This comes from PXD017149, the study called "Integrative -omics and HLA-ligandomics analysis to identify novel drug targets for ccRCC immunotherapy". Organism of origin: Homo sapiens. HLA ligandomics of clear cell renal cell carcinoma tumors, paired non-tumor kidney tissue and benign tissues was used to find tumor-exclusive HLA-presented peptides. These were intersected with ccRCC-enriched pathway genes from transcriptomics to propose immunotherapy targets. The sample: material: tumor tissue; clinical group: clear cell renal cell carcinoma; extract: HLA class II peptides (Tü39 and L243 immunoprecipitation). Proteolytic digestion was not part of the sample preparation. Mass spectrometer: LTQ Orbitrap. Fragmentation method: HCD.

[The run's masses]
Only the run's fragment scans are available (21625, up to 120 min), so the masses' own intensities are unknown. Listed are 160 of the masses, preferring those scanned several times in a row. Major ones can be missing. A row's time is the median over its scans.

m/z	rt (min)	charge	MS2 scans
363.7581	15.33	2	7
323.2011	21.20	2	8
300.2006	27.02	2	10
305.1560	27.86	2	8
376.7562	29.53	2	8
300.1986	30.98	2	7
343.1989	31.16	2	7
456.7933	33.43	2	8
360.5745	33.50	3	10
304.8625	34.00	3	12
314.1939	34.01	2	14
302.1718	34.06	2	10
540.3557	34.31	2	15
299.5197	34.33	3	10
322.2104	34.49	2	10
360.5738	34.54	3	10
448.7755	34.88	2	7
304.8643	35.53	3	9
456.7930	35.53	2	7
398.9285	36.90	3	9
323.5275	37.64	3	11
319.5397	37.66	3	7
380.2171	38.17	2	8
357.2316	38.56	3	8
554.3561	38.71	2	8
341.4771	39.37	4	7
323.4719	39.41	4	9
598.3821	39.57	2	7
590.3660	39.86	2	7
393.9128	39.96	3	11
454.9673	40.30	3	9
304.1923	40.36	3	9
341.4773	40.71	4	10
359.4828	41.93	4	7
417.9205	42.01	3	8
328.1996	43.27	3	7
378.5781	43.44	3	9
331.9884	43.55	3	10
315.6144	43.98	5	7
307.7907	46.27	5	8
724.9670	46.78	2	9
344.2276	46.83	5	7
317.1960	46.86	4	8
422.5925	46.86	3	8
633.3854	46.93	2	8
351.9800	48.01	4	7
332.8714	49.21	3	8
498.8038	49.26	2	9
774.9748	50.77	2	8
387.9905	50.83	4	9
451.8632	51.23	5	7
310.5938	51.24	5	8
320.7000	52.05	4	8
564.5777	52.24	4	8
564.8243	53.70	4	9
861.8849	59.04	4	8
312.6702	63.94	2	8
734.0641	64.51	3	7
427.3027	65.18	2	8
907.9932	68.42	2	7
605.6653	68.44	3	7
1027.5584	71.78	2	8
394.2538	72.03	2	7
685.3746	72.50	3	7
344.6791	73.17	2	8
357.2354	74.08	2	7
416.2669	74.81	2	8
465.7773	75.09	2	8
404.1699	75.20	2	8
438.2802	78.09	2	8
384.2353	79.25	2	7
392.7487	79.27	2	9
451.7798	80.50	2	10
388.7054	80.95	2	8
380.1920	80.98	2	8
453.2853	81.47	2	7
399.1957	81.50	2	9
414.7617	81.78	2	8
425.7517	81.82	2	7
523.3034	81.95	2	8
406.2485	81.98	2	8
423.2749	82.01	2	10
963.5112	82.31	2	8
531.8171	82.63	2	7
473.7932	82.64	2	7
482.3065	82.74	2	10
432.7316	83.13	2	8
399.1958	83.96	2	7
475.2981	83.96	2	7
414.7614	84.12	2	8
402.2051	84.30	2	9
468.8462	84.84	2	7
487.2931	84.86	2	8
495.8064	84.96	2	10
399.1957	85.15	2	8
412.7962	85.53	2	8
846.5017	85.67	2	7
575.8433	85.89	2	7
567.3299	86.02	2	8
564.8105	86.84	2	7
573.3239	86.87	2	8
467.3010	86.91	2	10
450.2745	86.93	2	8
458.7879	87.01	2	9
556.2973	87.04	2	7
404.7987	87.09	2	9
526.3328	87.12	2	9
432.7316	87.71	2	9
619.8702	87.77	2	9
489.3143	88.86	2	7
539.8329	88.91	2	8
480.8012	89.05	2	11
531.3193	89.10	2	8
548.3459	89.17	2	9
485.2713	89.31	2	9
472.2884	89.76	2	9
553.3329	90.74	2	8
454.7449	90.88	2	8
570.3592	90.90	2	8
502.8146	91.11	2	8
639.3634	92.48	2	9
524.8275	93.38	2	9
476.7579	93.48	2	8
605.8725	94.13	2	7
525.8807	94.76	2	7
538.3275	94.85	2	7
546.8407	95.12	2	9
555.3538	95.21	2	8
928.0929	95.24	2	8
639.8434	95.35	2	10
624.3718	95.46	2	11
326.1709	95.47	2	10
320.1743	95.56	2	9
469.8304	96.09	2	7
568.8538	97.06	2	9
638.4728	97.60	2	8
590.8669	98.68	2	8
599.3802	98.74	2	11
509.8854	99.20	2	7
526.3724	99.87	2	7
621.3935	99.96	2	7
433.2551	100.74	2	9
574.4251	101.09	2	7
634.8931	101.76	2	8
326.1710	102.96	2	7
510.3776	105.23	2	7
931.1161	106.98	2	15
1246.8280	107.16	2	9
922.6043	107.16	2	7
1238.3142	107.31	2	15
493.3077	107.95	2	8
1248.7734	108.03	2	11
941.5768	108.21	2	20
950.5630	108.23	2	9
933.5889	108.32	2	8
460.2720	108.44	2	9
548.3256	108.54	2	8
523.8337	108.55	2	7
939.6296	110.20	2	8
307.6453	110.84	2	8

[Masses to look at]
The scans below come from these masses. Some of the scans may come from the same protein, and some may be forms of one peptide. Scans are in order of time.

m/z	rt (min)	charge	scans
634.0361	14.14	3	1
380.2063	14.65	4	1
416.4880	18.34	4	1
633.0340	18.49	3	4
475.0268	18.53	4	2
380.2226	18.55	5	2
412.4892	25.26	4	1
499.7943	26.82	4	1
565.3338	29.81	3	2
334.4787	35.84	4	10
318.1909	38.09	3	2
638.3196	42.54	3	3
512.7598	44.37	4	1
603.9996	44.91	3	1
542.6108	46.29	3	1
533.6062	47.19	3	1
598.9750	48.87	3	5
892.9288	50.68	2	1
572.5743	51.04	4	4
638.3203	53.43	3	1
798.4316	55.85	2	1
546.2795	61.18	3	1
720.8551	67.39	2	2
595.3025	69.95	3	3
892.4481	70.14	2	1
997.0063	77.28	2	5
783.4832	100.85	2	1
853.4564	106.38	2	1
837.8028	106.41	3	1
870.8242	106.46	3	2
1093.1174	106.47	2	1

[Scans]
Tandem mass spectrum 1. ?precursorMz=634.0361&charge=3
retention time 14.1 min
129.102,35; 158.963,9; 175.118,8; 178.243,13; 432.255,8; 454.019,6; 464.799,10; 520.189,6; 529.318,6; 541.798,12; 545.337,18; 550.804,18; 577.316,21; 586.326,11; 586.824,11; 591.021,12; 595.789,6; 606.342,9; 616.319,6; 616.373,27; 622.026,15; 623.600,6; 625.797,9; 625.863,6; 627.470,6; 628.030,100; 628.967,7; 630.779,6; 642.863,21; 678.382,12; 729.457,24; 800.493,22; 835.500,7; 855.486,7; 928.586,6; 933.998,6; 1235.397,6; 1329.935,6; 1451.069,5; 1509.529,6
Peaks accounted for: y1+ 175.118; y3+ 432.255; y4+ 545.337; y5+ 616.373; y6+ 729.457; y7+ 800.493; y8+ 928.586; y8++ 464.799; y9++ 529.318; y14++ 835.500; y15+++ 591.021; b9++ 550.804; b10++ 586.326; b11++ 642.863; b12++ 678.382; b9-H2O++ 541.798; b10-H2O++ 577.316; p-H2O+++ 628.030; b10++ iso1 586.824
Interpretation: ETKKRAEEKALAIKER
Match confidence: very high

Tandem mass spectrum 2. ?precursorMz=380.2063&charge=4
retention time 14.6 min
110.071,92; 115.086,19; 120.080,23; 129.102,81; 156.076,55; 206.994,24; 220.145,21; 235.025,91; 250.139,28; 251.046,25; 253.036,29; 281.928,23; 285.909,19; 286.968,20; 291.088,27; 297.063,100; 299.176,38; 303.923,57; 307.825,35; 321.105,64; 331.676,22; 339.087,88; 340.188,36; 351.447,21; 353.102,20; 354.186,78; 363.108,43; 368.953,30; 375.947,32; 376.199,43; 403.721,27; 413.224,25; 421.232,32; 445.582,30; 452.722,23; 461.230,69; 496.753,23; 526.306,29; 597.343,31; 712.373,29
Peaks accounted for: y1+ 156.076; y3+ 413.224; y4+ 526.306; y5+ 597.343; y5++ 299.176; y6+ 712.373; y12++++ 351.447; b4++ 250.139; b6++ 354.186; b7++ 403.721; b8++ 461.230; b8+++ 307.825; b9++ 496.753; b11+++ 421.232; b8-NH3++ 452.722; p-NH3++++ 375.947; imm(H) 110.071; p-NH3++++ iso1 376.199
Interpretation: DRARAHVDALRTH
Match confidence: very high

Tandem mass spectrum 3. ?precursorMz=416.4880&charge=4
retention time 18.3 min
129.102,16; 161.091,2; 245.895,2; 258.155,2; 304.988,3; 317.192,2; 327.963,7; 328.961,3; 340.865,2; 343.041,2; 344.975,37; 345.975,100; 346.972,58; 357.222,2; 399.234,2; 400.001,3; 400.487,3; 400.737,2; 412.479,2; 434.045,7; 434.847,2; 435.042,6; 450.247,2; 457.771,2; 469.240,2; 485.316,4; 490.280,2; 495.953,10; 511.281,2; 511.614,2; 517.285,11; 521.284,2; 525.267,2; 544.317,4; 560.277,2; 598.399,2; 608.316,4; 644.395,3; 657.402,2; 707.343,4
Peaks accounted for: y3+ 450.247; y4+ 521.284; y5+ 608.316; y8++ 469.240; y13+++ 517.285; b3+ 357.222; b5+ 598.399; y2-CH4SO+ 258.155; y5-CH4SO+ 544.317; y6-CH4SO+ 657.402; p-CH4SO++++ 400.487; p-CH4SO++++ iso1 400.737
Interpretation: ISRIKQSELSAKM(+15.99)R
Match confidence: high

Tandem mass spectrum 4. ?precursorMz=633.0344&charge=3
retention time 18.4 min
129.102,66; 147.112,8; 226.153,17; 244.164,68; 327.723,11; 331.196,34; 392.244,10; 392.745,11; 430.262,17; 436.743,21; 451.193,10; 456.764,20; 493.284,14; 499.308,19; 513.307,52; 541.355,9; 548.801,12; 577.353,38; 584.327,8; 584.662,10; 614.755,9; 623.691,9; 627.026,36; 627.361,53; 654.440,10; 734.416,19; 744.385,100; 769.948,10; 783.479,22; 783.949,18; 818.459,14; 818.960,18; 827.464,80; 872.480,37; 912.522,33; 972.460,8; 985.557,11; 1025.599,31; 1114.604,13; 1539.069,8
Peaks accounted for: y1+ 147.112; y2+ 244.164; y3+ 331.196; y4+ 430.262; y7+ 744.385; y8+ 872.480; y8++ 436.743; y9+ 985.557; y9++ 493.284; y10+ 1114.604; b4+ 541.355; b5+ 654.440; b5++ 327.723; b6+ 783.479; b6++ 392.244; b7+ 912.522; b7++ 456.764; b8+ 1025.599; b8++ 513.307; b9++ 577.353; b12++ 734.416; b13++ 783.949; b14++ 827.464; y1-H2O+ 129.102; y2-H2O+ 226.153; y10-H2O++ 548.801; b14-H2O++ 818.459; p-H2O+++ 627.026; p-NH3+++ 627.361; b14-H2O++ iso1 818.960
Interpretation: RKKQIEELKGQEVSPK
Match confidence: very high

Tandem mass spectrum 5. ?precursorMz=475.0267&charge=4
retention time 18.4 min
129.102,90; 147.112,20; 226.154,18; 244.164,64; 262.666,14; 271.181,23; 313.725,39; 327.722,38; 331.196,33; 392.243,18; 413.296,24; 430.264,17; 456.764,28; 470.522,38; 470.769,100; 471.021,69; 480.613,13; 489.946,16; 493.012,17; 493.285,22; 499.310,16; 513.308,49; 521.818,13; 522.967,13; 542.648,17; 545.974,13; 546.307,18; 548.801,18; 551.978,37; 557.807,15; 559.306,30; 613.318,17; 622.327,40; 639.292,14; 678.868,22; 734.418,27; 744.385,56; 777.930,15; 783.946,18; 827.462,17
The same neutral mass as scan 4, in a different charge state and at about the same time. The peaks in common include that scan's b13++, b14++, y1+, y2+, y3+, y4+, y7+ and y9++.
Peaks accounted for: y1+ 147.112; y2+ 244.164; y3+ 331.196; y4+ 430.264; y5+ 559.306; y7+ 744.385; y9++ 493.285; y10++ 557.807; y11++ 622.327; y12++ 678.868; b3+ 413.296; b4++ 271.181; b5++ 327.722; b6++ 392.243; b7++ 456.764; b8++ 513.308; b12++ 734.418; b12+++ 489.946; b13++ 783.946; b13+++ 522.967; b14++ 827.462; b14+++ 551.978; y1-H2O+ 129.102; y2-H2O+ 226.154; y10-H2O++ 548.801; y11-H2O++ 613.318; b4-NH3++ 262.666; p-H2O++++ 470.522; p-NH3++++ 470.769; p-NH3++++ iso1 471.021
Interpretation: RKKQIEELKGQEVSPK
Match confidence: very high

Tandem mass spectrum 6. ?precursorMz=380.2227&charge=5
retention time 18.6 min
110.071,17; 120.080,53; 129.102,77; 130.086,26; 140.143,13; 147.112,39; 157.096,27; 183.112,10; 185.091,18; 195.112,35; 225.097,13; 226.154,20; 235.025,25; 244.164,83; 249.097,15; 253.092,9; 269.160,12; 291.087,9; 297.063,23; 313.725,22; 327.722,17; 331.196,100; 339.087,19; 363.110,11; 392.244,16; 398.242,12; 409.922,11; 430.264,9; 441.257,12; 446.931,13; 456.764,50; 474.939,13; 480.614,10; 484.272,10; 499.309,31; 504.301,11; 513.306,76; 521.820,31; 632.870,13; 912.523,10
Same neutral mass as scan 5, at another charge and at about the same time. The peaks in common include that scan's b5++, b6++, b7++, b8++, y1+, y2+, y3+ and y4+.
Peaks accounted for: y1+ 147.112; y2+ 244.164; y3+ 331.196; y4+ 430.264; b5++ 327.722; b6++ 392.244; b7+ 912.523; b7++ 456.764; b8++ 513.306; b11+++ 446.931; y1-H2O+ 129.102; y1-NH3+ 130.086; y2-H2O+ 226.154; y3-H2O++ 157.096; b8-H2O++ 504.301; int(SP) 185.091
Interpretation: RKKQIEELKGQEVSPK
Match confidence: very high

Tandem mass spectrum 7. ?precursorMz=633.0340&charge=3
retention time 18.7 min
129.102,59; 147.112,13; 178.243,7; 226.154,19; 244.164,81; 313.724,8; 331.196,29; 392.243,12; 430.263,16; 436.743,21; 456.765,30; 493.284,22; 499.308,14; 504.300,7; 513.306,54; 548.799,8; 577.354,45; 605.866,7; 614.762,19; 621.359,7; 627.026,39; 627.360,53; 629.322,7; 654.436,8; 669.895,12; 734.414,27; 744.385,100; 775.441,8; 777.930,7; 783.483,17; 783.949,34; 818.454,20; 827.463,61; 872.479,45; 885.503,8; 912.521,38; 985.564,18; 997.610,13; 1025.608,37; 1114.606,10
The same precursor as scan 4 and at about the same time. The peaks in common include scan 4's y3+, y4+, y7+, y8+, y8++, y9+, y9++ and y10+.
Peaks accounted for: y1+ 147.112; y2+ 244.164; y3+ 331.196; y4+ 430.263; y7+ 744.385; y8+ 872.479; y8++ 436.743; y9+ 985.564; y9++ 493.284; y10+ 1114.606; b5+ 654.436; b6+ 783.483; b6++ 392.243; b7+ 912.521; b7++ 456.765; b8+ 1025.608; b8++ 513.306; b9++ 577.354; b10++ 605.866; b11++ 669.895; b12++ 734.414; b13++ 783.949; b14++ 827.463; y1-H2O+ 129.102; y2-H2O+ 226.154; y10-H2O++ 548.799; b8-H2O++ 504.300; b13-NH3++ 775.441; b14-H2O++ 818.454; a8+ 997.610; p-H2O+++ 627.026; p-NH3+++ 627.360
Interpretation: RKKQIEELKGQEVSPK
Match confidence: very high

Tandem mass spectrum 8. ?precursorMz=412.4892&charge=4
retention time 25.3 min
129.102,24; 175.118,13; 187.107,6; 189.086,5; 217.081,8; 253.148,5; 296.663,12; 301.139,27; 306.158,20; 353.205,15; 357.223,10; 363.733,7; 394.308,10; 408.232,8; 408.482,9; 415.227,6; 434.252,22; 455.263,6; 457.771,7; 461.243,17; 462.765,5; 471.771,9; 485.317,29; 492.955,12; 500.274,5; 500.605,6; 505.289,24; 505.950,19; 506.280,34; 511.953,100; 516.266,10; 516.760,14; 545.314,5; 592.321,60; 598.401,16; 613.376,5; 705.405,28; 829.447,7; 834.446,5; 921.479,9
Against scan 3, this peptide measures about 16.00 Da lighter. Shared peaks include scan 3's b3+ and b5+. Shifted by that mass, divided by the ion's charge: that scan's y3+ to 434.252, y4+ to 505.289, y5+ to 592.321, y8++ to 461.243, y13+++ to 511.953.
Peaks accounted for: y1+ 175.118; y2+ 306.158; y3+ 434.252; y4+ 505.289; y4++ 253.148; y5+ 592.321; y5++ 296.663; y6+ 705.405; y6++ 353.205; y7+ 834.446; y8+ 921.479; y8++ 461.243; y13+++ 511.953; b3+ 357.223; b5+ 598.401; b6++ 363.733; b8++ 471.771; y9-H2O++ 516.266; y9-NH3++ 516.760; b8-H2O++ 462.765; p-NH3++++ 408.232; int(SE-CO) 189.086; int(SE) 217.081; int(SRIK) 485.317; p-NH3++++ iso1 408.482
Interpretation: ISRIKQSELSAKMR
Match confidence: very high

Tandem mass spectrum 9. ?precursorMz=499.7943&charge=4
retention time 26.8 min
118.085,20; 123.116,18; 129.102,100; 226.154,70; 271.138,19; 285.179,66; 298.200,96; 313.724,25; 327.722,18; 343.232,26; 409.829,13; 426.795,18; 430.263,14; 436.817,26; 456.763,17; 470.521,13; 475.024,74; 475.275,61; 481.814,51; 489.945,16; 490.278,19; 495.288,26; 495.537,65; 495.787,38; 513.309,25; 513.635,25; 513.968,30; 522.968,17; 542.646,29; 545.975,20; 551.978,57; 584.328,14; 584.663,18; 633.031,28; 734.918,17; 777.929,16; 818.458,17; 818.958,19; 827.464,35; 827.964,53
Relative to scan 4, this peptide measures about 99.07 Da heavier. Recurring here: scan 4's b5++, b7++, b8++ and b14++. Moved by the same mass: scan 4's y2+ to 343.232 (y3+ here), y3+ to 430.263 (y4+ here).
Peaks accounted for: y1+ 118.085; y3+ 343.232; y4+ 430.263; b5++ 327.722; b7++ 456.763; b8++ 513.309; b12+++ 489.945; b13+++ 522.968; b14++ 827.464; b14+++ 551.978; b15+++ 584.328; b14-H2O++ 818.458; b14-NH3++ 818.958; p-H2O++++ 495.288; p-NH3++++ 495.537; b12+++ iso1 490.278; p-NH3++++ iso1 495.787; b15+++ iso1 584.663; b14++ iso1 827.964
Interpretation: RKKQIEELKGQEVSPKV
Match confidence: very high

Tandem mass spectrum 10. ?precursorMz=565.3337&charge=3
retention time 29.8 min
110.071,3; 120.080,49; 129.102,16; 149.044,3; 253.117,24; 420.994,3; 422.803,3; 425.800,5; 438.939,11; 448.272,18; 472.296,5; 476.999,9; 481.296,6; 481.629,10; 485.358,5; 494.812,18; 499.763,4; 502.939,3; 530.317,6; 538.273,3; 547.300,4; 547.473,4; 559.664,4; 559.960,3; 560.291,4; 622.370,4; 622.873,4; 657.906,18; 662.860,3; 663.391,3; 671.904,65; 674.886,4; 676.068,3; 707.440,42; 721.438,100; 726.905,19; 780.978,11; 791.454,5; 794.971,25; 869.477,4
Peaks accounted for: y2+ 253.117; y11++ 662.860; y12++ 726.905; b10++ 622.370; b11++ 671.904; b12++ 721.438; b13++ 794.971; b11-NH3++ 663.391; imm(F) 120.080; b10++ iso1 622.873
Interpretation: LKKFRQARSQVVFS
Match confidence: high

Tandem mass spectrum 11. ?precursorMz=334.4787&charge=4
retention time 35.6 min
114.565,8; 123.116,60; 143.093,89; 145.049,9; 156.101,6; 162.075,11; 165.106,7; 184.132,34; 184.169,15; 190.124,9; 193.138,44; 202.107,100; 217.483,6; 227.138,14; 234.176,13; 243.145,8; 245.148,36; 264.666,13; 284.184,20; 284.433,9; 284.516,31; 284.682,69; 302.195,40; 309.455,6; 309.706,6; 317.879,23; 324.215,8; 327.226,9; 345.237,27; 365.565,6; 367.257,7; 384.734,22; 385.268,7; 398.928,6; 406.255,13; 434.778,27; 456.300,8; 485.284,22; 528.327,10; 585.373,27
Peaks accounted for: no assignments
Interpretation: unknown

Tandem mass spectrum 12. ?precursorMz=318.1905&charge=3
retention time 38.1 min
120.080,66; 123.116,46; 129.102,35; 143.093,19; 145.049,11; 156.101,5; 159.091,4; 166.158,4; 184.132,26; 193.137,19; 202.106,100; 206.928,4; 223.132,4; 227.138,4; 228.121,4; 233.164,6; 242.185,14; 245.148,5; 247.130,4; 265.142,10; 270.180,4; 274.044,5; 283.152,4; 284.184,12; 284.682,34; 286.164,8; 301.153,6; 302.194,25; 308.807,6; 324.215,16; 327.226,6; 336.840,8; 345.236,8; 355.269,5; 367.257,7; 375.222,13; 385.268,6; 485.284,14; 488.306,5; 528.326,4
Peaks accounted for: no assignments
Interpretation: none found

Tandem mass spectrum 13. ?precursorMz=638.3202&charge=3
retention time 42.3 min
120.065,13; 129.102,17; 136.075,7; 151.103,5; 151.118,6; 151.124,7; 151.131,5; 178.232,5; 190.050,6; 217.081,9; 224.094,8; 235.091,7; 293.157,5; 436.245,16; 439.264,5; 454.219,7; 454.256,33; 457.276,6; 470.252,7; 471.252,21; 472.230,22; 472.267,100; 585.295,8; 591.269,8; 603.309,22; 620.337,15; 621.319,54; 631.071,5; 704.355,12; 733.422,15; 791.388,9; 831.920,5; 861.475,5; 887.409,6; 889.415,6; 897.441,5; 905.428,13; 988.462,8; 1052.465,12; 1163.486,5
Peaks accounted for: y1+ 120.065; y2+ 235.091; y5+ 591.269; y6+ 704.355; y7+ 791.388; y8+ 905.428; y9+ 1052.465; b4+ 457.276; b5+ 620.337; b6+ 733.422; b7+ 861.475; b15++ 897.441; y2-H2O+ 217.081; y8-H2O+ 887.409; y9-CH4SO+ 988.462; y10-NH3+ 1163.486; b4-H2O+ 439.264; b5-NH3+ 603.309; imm(Y) 136.075
Interpretation: KNTLYLQM(+15.99)NSLRAEDT
Match confidence: very high

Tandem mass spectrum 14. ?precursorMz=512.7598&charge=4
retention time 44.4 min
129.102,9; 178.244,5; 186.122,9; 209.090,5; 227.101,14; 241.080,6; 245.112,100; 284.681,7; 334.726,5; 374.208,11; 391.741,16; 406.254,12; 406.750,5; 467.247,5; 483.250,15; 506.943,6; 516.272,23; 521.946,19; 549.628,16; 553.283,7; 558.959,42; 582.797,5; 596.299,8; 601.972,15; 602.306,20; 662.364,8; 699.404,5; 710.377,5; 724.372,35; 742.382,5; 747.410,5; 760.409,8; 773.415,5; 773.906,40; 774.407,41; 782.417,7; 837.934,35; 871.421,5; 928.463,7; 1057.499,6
Peaks accounted for: y2+ 245.112; b7+ 747.410; b7++ 374.208; b8++ 467.247; b13++ 724.372; b13+++ 483.250; b14++ 773.906; b14+++ 516.272; b15++ 837.934; b15+++ 558.959; b16+++ 601.972; y2-H2O+ 227.101; int(GK) 186.122; b16+++ iso1 602.306; b14++ iso1 774.407
Interpretation: PGKIDVHWTRAGEVQEPE
Match confidence: high

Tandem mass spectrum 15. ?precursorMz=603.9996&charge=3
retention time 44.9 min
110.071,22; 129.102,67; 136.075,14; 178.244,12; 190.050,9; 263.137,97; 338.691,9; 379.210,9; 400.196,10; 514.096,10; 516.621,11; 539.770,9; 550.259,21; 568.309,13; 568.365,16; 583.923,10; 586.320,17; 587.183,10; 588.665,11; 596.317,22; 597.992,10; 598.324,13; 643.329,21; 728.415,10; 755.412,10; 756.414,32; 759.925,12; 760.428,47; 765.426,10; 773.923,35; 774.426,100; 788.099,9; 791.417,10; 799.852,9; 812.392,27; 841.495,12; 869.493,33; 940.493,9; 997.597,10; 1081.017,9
Peaks accounted for: no assignments
Interpretation: none found
Part of the spectrum fits: SHRYVILKSEPVHPF (3+), giving y2+ 263.137; y3+ 400.196; y5+ 596.317; b5+ 643.329; b6+ 756.414; y7+ 812.392; b7+ 869.493; y8+ 940.493; b8+ 997.597

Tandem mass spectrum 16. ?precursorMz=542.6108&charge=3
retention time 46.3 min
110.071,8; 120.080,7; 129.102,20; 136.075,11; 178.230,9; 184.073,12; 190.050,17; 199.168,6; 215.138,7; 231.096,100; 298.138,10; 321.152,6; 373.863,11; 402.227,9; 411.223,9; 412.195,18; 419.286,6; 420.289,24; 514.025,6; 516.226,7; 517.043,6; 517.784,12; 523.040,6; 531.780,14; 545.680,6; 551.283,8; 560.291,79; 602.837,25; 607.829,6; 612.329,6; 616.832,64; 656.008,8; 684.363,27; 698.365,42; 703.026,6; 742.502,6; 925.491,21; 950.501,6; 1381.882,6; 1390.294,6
Peaks accounted for: y2+ 231.096; b8+ 925.491; b9++ 531.780; b10++ 560.291; b11++ 616.832; b12++ 698.365; b10-H2O++ 551.283; b11-H2O++ 607.829; imm(H) 110.071; imm(Y) 136.075
Interpretation: HRYIANLGHGLYPD
Match confidence: high

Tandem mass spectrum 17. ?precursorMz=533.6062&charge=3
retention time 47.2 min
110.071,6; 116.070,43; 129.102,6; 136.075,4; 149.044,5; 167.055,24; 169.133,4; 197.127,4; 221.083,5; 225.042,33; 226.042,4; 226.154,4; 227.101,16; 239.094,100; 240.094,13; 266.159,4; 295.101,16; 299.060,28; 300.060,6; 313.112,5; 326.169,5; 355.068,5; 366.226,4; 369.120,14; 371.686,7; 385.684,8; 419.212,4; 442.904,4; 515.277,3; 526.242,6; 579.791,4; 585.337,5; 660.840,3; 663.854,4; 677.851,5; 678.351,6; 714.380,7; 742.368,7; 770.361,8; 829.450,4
Peaks accounted for: y1+ 116.070; b2+ 266.159; b4+ 526.242; b6+ 770.361; b6++ 385.684; b9++ 579.791; b11++ 677.851; b12++ 742.368; y2-H2O+ 227.101; y3-H2O+ 326.169; y6-H2O+ 714.380; int(PKYPV) 585.337; imm(H) 110.071; imm(Y) 136.075; b11++ iso1 678.351
Interpretation: HKEMPFPKYPVEP
Match confidence: very high

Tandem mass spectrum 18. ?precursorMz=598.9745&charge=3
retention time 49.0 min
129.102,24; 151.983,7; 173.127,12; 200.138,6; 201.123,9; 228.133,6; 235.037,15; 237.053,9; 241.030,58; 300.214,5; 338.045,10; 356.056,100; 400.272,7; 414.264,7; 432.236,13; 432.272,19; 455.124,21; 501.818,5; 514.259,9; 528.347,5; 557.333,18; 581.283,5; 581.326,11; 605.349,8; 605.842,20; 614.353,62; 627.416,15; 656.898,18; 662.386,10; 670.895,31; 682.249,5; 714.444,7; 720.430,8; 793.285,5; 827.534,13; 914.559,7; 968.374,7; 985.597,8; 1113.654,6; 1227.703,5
Peaks accounted for: b7+ 827.534; b7++ 414.264; b8+ 914.559; b9+ 985.597
Interpretation: LETRAKKSACSDMLLE
Match confidence: low

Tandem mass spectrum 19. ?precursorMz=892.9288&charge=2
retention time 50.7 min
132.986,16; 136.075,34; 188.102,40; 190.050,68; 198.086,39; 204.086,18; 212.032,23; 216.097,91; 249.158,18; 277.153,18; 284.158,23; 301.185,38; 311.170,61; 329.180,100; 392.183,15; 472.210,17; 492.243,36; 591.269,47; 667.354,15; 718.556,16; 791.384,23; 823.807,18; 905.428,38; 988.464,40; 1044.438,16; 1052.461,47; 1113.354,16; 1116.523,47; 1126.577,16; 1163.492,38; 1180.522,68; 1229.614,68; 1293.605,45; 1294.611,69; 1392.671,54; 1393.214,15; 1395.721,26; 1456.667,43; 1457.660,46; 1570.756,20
Compared with scan 13, the neutral mass is about 128.10 Da lighter. Shared peaks include scan 13's y5+, y7+, y8+ and y9+. Shifted by that mass: scan 13's b4+ to 329.180 (b3+ here), b5+ to 492.243 (b4+ here).
Peaks accounted for: y5+ 591.269; y7+ 791.384; y8+ 905.428; y9+ 1052.461; y10+ 1180.522; y11+ 1293.605; y12+ 1456.667; b2+ 216.097; b3+ 329.180; b4+ 492.243; y9-CH4SO+ 988.464; y10-CH4SO+ 1116.523; y10-NH3+ 1163.492; y11-CH4SO+ 1229.614; y12-CH4SO+ 1392.671; b2-H2O+ 198.086; b3-H2O+ 311.170; a2+ 188.102; a3+ 301.185; int(LY-CO) 249.158; int(LY) 277.153; int(RAED) 472.210; imm(Y) 136.075; y11+ iso1 1294.611; y12+ iso1 1457.660
Interpretation: NTLYLQM(+15.99)NSLRAEDT
Match confidence: very high

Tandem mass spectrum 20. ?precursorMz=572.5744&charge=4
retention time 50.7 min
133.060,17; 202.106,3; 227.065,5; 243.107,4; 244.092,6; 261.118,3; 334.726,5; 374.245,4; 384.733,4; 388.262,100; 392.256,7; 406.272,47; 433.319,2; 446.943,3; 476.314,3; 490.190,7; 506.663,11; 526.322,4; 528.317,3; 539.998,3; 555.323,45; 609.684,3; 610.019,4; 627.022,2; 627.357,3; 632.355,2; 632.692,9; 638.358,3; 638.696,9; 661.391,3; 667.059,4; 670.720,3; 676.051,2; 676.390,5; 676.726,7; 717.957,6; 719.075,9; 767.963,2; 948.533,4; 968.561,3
Peaks accounted for: y11++ 638.358; b7+ 627.357; b12++ 555.323
Interpretation: QLLAGSGGARTPKCIKLGKNM(+15.99)K
Match confidence: low

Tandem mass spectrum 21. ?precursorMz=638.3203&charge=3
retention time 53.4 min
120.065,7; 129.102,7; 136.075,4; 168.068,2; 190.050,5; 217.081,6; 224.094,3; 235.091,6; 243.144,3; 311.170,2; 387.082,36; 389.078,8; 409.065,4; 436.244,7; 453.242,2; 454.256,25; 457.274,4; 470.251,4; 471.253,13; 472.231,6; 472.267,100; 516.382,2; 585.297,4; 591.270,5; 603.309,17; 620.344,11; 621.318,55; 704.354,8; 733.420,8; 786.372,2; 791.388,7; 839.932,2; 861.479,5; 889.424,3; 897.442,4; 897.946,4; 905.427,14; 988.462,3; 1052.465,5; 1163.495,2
Same precursor as scan 13, but 11 min later. The peaks in common include scan 13's b15++, y1+, y2+, y5+, y6+, y7+, y8+ and y9+.
Peaks accounted for: y1+ 120.065; y2+ 235.091; y5+ 591.270; y6+ 704.354; y7+ 791.388; y8+ 905.427; y9+ 1052.465; b2+ 243.144; b4+ 457.274; b6+ 733.420; b7+ 861.479; b14++ 839.932; b15++ 897.442; y2-H2O+ 217.081; y9-CH4SO+ 988.462; y10-NH3+ 1163.495; b5-NH3+ 603.309; imm(Y) 136.075; b15++ iso1 897.946
Interpretation: KNTLYLQM(+15.99)NSLRAEDT
Match confidence: very high

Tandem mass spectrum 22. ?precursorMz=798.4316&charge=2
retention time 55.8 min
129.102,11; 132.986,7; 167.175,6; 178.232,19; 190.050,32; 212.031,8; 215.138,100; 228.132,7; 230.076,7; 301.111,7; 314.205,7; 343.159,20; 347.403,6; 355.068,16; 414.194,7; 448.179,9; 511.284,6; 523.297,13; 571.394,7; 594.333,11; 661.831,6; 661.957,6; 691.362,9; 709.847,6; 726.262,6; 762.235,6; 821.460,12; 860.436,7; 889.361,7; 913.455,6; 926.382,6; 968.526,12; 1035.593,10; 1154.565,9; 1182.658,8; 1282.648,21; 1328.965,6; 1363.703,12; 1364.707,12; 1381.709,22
Peaks accounted for: y2+ 215.138; y3+ 314.205; y10+ 1035.593; y11+ 1182.658; b2+ 228.132; b3+ 343.159; b4+ 414.194; b11+ 1154.565; b12+ 1282.648; b13+ 1381.709; b13++ 691.362; b13-H2O+ 1363.703; b13-NH3+ 1364.707; int(ND) 230.076; int(NDA) 301.111; int(NDAF) 448.179
Interpretation: INDAFNLASAHKVPV
Match confidence: very high

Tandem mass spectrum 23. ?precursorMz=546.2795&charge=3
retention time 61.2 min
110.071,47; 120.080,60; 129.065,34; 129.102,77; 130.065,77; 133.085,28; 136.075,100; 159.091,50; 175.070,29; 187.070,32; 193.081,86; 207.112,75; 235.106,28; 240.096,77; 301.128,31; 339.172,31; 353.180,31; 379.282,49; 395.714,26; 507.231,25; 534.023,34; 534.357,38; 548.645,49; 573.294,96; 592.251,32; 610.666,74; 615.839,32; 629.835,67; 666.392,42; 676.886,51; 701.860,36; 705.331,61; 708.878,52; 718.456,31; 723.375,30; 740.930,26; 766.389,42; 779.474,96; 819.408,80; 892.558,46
Peaks accounted for: y2+ 193.081; y7+ 819.408; y12++ 701.860; b2+ 235.106; b5+ 592.251; b6+ 705.331; b10++ 573.294; b11++ 629.835; b13++ 766.389; y2-H2O+ 175.070; a2+ 207.112; int(YH) 301.128; imm(H) 110.071; imm(Y) 136.075; imm(W) 159.091
Interpretation: AYYHGLLGNRLWSS
Match confidence: very high

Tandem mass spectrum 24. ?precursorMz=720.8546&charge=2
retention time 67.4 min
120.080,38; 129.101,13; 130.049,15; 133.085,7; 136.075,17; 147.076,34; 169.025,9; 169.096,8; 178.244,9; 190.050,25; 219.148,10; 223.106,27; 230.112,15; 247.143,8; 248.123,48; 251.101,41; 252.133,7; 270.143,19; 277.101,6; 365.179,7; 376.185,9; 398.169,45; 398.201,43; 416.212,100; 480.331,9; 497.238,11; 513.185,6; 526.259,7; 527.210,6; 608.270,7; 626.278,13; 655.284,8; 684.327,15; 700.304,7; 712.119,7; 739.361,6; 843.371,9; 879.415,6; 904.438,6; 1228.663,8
Peaks accounted for: y1+ 147.076; y2+ 248.123; y4+ 416.212; b2+ 251.101; b3+ 398.169; b4+ 497.238; b5+ 626.278; b6+ 739.361; y1-NH3+ 130.049; y2-H2O+ 230.112; y4-H2O+ 398.201; y5-H2O+ 526.259; y7-H2O+ 684.327; b5-H2O+ 608.270; b8-H2O+ 879.415; a2+ 223.106; int(PA) 169.096; int(FV-CO) 219.148; int(FV) 247.143; int(PAT-H2O) 252.133; int(PAT) 270.143; int(FVE) 376.185; imm(F) 120.080; imm(Y) 136.075
Interpretation: SYFVELGTQPATQ
Match confidence: very high

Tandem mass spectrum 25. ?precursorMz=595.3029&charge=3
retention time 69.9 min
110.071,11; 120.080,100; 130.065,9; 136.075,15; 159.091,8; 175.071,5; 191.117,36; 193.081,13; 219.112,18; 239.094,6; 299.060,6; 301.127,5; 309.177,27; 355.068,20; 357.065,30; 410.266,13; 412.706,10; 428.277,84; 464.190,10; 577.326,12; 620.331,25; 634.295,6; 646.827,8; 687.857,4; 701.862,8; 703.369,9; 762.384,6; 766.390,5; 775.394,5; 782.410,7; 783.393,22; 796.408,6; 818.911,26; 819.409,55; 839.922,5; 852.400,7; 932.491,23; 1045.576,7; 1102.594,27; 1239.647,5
Relative to scan 23, this peptide measures about 147.07 Da heavier. The peaks in common include scan 23's y2+, y7+ and y12++. Moved by the same mass, divided by the ion's charge: scan 23's b6+ to 852.400 (b7+ here), b10++ to 646.827 (b11++ here), b11++ to 703.369 (b12++ here), b13++ to 839.922 (b14++ here).
Peaks accounted for: y2+ 193.081; y6+ 762.384; y7+ 819.409; y8+ 932.491; y9+ 1045.576; y10+ 1102.594; y11+ 1239.647; y11++ 620.331; y12++ 701.862; y13++ 783.393; y14++ 818.911; b2+ 219.112; b7+ 852.400; b11++ 646.827; b12++ 703.369; b13++ 796.408; b14++ 839.922; y2-H2O+ 175.071; a2+ 191.117; int(YH) 301.127; int(YYH) 464.190; imm(H) 110.071; imm(F) 120.080; imm(Y) 136.075; imm(W) 159.091
Interpretation: FAYYHGLLGNRLWSS
Match confidence: very high

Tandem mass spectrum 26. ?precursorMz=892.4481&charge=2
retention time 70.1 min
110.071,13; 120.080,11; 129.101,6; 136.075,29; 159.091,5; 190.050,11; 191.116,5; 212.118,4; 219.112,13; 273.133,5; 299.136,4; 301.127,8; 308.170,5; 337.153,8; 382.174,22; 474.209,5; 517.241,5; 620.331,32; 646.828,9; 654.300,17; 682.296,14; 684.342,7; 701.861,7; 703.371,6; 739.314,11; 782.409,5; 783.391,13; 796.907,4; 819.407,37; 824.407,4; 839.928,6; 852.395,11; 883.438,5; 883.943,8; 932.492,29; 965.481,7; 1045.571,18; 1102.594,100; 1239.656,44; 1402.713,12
Same neutral mass as scan 25, in a different charge state and at about the same time. The peaks in common include scan 25's y7+, y8+, y9+, y10+, y11+, y11++, y12++ and y13++.
Peaks accounted for: y7+ 819.407; y8+ 932.492; y9+ 1045.571; y10+ 1102.594; y11+ 1239.656; y11++ 620.331; y12+ 1402.713; y12++ 701.861; y13++ 783.391; b2+ 219.112; b3+ 382.174; b5+ 682.296; b6+ 739.314; b7+ 852.395; b8+ 965.481; b11++ 646.828; b12++ 703.371; b14++ 839.928; a2+ 191.116; a5+ 654.300; a7+ 824.407; p-H2O++ 883.438; p-NH3++ 883.943; int(YH-CO) 273.133; int(YH) 301.127; int(HGL) 308.170; imm(H) 110.071; imm(F) 120.080; imm(Y) 136.075; imm(W) 159.091
Interpretation: FAYYHGLLGNRLWSS
Match confidence: very high

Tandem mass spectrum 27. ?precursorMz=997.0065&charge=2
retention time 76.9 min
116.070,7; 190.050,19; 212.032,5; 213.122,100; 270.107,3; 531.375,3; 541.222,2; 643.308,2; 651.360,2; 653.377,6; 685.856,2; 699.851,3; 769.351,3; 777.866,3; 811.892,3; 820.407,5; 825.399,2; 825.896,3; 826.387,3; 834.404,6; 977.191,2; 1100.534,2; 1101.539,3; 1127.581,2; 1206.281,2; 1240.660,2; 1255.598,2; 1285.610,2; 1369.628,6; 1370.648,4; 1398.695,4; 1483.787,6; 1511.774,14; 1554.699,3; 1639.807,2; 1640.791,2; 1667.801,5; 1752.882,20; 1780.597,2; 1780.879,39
Peaks accounted for: y1+ 116.070; y2+ 213.122; b3+ 270.107; b6+ 541.222; b13+ 1369.628; b15+ 1554.699; b15++ 777.866; b16+ 1667.801; b16++ 834.404; b17+ 1780.879; b15-NH3++ 769.351; b16-H2O++ 825.399; b16-NH3++ 825.896; a16+ 1639.807; a17+ 1752.882; b16-NH3++ iso1 826.387; b13+ iso1 1370.648; a16+ iso1 1640.791
Interpretation: GPDPSSPAFRIEDANLIPP
Match confidence: high

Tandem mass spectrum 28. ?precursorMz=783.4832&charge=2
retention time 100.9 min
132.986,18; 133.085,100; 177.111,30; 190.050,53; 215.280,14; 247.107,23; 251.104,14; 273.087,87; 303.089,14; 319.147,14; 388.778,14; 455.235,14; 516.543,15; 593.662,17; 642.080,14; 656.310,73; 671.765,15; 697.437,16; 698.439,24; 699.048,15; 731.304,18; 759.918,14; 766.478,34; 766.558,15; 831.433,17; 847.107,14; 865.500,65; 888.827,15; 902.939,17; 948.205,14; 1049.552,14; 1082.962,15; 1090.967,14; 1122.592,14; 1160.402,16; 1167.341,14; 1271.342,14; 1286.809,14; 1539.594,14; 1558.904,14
Peaks accounted for: no assignments
Interpretation: no peptide assigned

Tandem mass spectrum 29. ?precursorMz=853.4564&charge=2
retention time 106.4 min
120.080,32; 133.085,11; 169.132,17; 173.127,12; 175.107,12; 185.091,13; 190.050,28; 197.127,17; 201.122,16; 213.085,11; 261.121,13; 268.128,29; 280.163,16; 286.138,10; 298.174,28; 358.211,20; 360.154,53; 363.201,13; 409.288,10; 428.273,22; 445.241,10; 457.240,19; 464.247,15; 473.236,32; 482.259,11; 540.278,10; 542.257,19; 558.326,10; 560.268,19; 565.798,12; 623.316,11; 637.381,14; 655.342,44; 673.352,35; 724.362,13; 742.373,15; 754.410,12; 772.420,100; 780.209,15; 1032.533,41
Peaks accounted for: y2+ 175.107; b2+ 213.085; b3+ 360.154; b4+ 473.236; b5+ 560.268; b6+ 673.352; b7+ 772.420; b9+ 1032.533; b5-H2O+ 542.257; b6-H2O+ 655.342; b7-H2O+ 754.410; a2+ 185.091; a4+ 445.241; int(VP-CO) 169.132; int(LS-CO) 173.127; int(VP) 197.127; int(LS) 201.122; int(PY) 261.121; int(PVT-H2O) 280.163; int(PVT) 298.174; int(PFL) 358.211; int(VPYP) 457.240; int(PFLSL) 558.326; imm(F) 120.080
Interpretation: DPFLSLVPYPVTTTVG
Match confidence: very high

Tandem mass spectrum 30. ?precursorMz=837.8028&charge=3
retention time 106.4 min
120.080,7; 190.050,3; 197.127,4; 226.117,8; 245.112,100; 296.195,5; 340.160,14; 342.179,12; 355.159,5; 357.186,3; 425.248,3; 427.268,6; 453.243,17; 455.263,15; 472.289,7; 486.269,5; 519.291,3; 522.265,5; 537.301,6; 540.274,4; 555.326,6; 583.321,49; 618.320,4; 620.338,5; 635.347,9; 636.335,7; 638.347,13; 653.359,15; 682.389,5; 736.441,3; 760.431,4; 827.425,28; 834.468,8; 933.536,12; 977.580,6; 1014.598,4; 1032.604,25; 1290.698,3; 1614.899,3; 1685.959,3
Peaks accounted for: y2+ 245.112; y7+ 827.425; b5+ 540.274; b6+ 653.359; b12+ 1290.698; y3-H2O+ 355.159; b5-H2O+ 522.265; b6-H2O+ 635.347; b6-NH3+ 636.335; int(PV) 197.127; int(PQ) 226.117; int(PVV) 296.195; int(PQN) 340.160; int(PPF) 342.179; int(LPQN) 453.243; int(PPFL) 455.263; int(PFLQ) 486.269; int(PPLTQ) 537.301; int(PPFLQ) 583.321; int(PPLTQT) 638.347; imm(F) 120.080
Interpretation: SLPQNIPPLTQTPVVVPPFLQPE
Match confidence: high

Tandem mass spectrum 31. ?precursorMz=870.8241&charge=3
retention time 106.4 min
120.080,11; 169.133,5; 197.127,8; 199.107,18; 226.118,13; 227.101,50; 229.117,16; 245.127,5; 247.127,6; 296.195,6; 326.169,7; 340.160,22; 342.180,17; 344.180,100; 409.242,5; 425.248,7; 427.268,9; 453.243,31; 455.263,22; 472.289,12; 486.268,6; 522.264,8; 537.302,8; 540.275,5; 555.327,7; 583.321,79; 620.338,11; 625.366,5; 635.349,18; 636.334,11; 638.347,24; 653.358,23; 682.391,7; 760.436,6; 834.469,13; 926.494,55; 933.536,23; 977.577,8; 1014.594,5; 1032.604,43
Relative to scan 30, this peptide measures about 99.06 Da heavier. The peaks in common include that scan's b5+ and b6+. Shifted by that mass: scan 30's y2+ to 344.180 (y3+ here), y7+ to 926.494 (y8+ here).
Peaks accounted for: y2+ 247.127; y3+ 344.180; y8+ 926.494; b5+ 540.275; b6+ 653.358; y2-H2O+ 229.117; y3-H2O+ 326.169; b5-H2O+ 522.264; b6-H2O+ 635.349; b6-NH3+ 636.334; a6+ 625.366; int(PVV) 296.195; int(PQN) 340.160; int(PPF) 342.180; int(PPLT) 409.242; int(LPQN) 453.243; int(PPFL) 455.263; int(PFLQ) 486.268; int(PPLTQ) 537.302; int(PPFLQ) 583.321; int(PPLTQT) 638.347; imm(F) 120.080
Interpretation: SLPQNIPPLTQTPVVVPPFLQPEV
Match confidence: low

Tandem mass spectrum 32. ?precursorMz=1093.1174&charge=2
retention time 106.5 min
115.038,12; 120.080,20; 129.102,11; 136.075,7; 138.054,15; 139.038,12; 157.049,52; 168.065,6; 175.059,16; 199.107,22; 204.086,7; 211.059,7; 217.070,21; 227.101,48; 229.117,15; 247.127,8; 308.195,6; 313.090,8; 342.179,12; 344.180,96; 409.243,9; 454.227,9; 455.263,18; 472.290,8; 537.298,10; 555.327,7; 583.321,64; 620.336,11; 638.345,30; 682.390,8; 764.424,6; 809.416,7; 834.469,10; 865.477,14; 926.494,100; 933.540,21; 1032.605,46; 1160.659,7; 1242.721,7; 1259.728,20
Peaks accounted for: y2+ 247.127; y3+ 344.180; y8+ 926.494; b7+ 764.424; b8+ 865.477; b11+ 1160.659; b12+ 1259.728; y2-H2O+ 229.117; y4-H2O+ 454.227; int(IPP) 308.195; int(PPF) 342.179; int(PPLT) 409.243; int(PPFL) 455.263; int(PPLTQ) 537.298; int(PPFLQ) 583.321; int(PPLTQT) 638.345; imm(F) 120.080
Interpretation: NIPPLTQTPVVVPPFLQPEV
Match confidence: high

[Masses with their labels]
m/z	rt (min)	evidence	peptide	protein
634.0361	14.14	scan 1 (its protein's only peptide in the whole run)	ETKKRAEEKALAIKER	MME (rests on one peptide)
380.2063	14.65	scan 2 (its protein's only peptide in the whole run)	DRARAHVDALRTH	APOA1 (rests on one peptide)
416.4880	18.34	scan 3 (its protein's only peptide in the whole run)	ISRIKQSELSAKM(+15.99)R	APOC1 (rests on one peptide)
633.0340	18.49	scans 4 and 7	RKKQIEELKGQEVSPK	UCHL1
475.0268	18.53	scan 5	RKKQIEELKGQEVSPK	UCHL1
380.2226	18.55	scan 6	RKKQIEELKGQEVSPK	UCHL1
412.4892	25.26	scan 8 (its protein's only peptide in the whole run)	ISRIKQSELSAKMR	APOC1 (rests on one peptide)
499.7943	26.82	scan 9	RKKQIEELKGQEVSPKV	UCHL1
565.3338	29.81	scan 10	LKKFRQARSQVVFS	PLOD1
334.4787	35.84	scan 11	unlabelled	-
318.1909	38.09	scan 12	unlabelled	-
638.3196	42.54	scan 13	KNTLYLQM(+15.99)NSLRAEDT	IGHV3-30-5 (or a close relative)
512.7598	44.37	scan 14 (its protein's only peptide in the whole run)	PGKIDVHWTRAGEVQEPE	AZGP1 (rests on one peptide)
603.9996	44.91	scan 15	unlabelled	-
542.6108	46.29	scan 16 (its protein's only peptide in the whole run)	HRYIANLGHGLYPD	UROD (rests on one peptide)
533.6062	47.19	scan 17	HKEMPFPKYPVEP	CSN2 of Bos taurus, a contaminant
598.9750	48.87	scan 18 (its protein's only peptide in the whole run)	LETRAKKSACSDMLLE (uncertain)	TRIM37, if the peptide is right (rests on one peptide)
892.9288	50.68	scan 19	NTLYLQM(+15.99)NSLRAEDT	IGHV3-30-5 (or a close relative)
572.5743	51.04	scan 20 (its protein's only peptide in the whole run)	QLLAGSGGARTPKCIKLGKNM(+15.99)K (uncertain)	HERC5, if the peptide is right (rests on one peptide)
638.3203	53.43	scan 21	KNTLYLQM(+15.99)NSLRAEDT	IGHV3-30-5 (or a close relative)
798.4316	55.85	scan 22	INDAFNLASAHKVPV	ANPEP
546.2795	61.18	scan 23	AYYHGLLGNRLWSS	CTSA
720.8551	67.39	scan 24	SYFVELGTQPATQ	APOA2
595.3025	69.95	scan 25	FAYYHGLLGNRLWSS	CTSA
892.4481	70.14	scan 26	FAYYHGLLGNRLWSS	CTSA
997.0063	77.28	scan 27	GPDPSSPAFRIEDANLIPP	THBS1
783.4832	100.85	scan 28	unlabelled	-
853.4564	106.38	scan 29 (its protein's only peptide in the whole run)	DPFLSLVPYPVTTTVG	CD36 (rests on one peptide)
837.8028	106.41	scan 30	SLPQNIPPLTQTPVVVPPFLQPE	CSN2 of Bos taurus, a contaminant
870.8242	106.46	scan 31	SLPQNIPPLTQTPVVVPPFLQPEV (uncertain)	CSN2 of Bos taurus, a contaminant, if the peptide is right
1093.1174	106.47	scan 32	NIPPLTQTPVVVPPFLQPEV	CSN2 of Bos taurus, a contaminant

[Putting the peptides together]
- Scans 4, 5, 6, 7 and 9: 2 peptides of Ubiquitin carboxyl-terminal hydrolase isozyme L1 (UCHL1, P09936). These scans cover residues 63-79 of its 223 residues.
- Scans 13, 19 and 21: 2 peptides of Immunoglobulin heavy variable 3-30-5 (IGHV3-30-5, P0DP03). These scans cover residues 95-110 of its 117 residues. Each could also come from a close relative.
- Scans 17, 30 and 32: 3 peptides of Beta-casein (CSN2, P02666, Bos taurus), a common contaminant. These scans cover residues 84-107 and 121-133 of its 224 residues. Scan 31 may belong here too.
- Scans 23, 25 and 26: 2 peptides of Lysosomal protective protein (CTSA, P10619). These scans cover residues 221-235 of its 480 residues.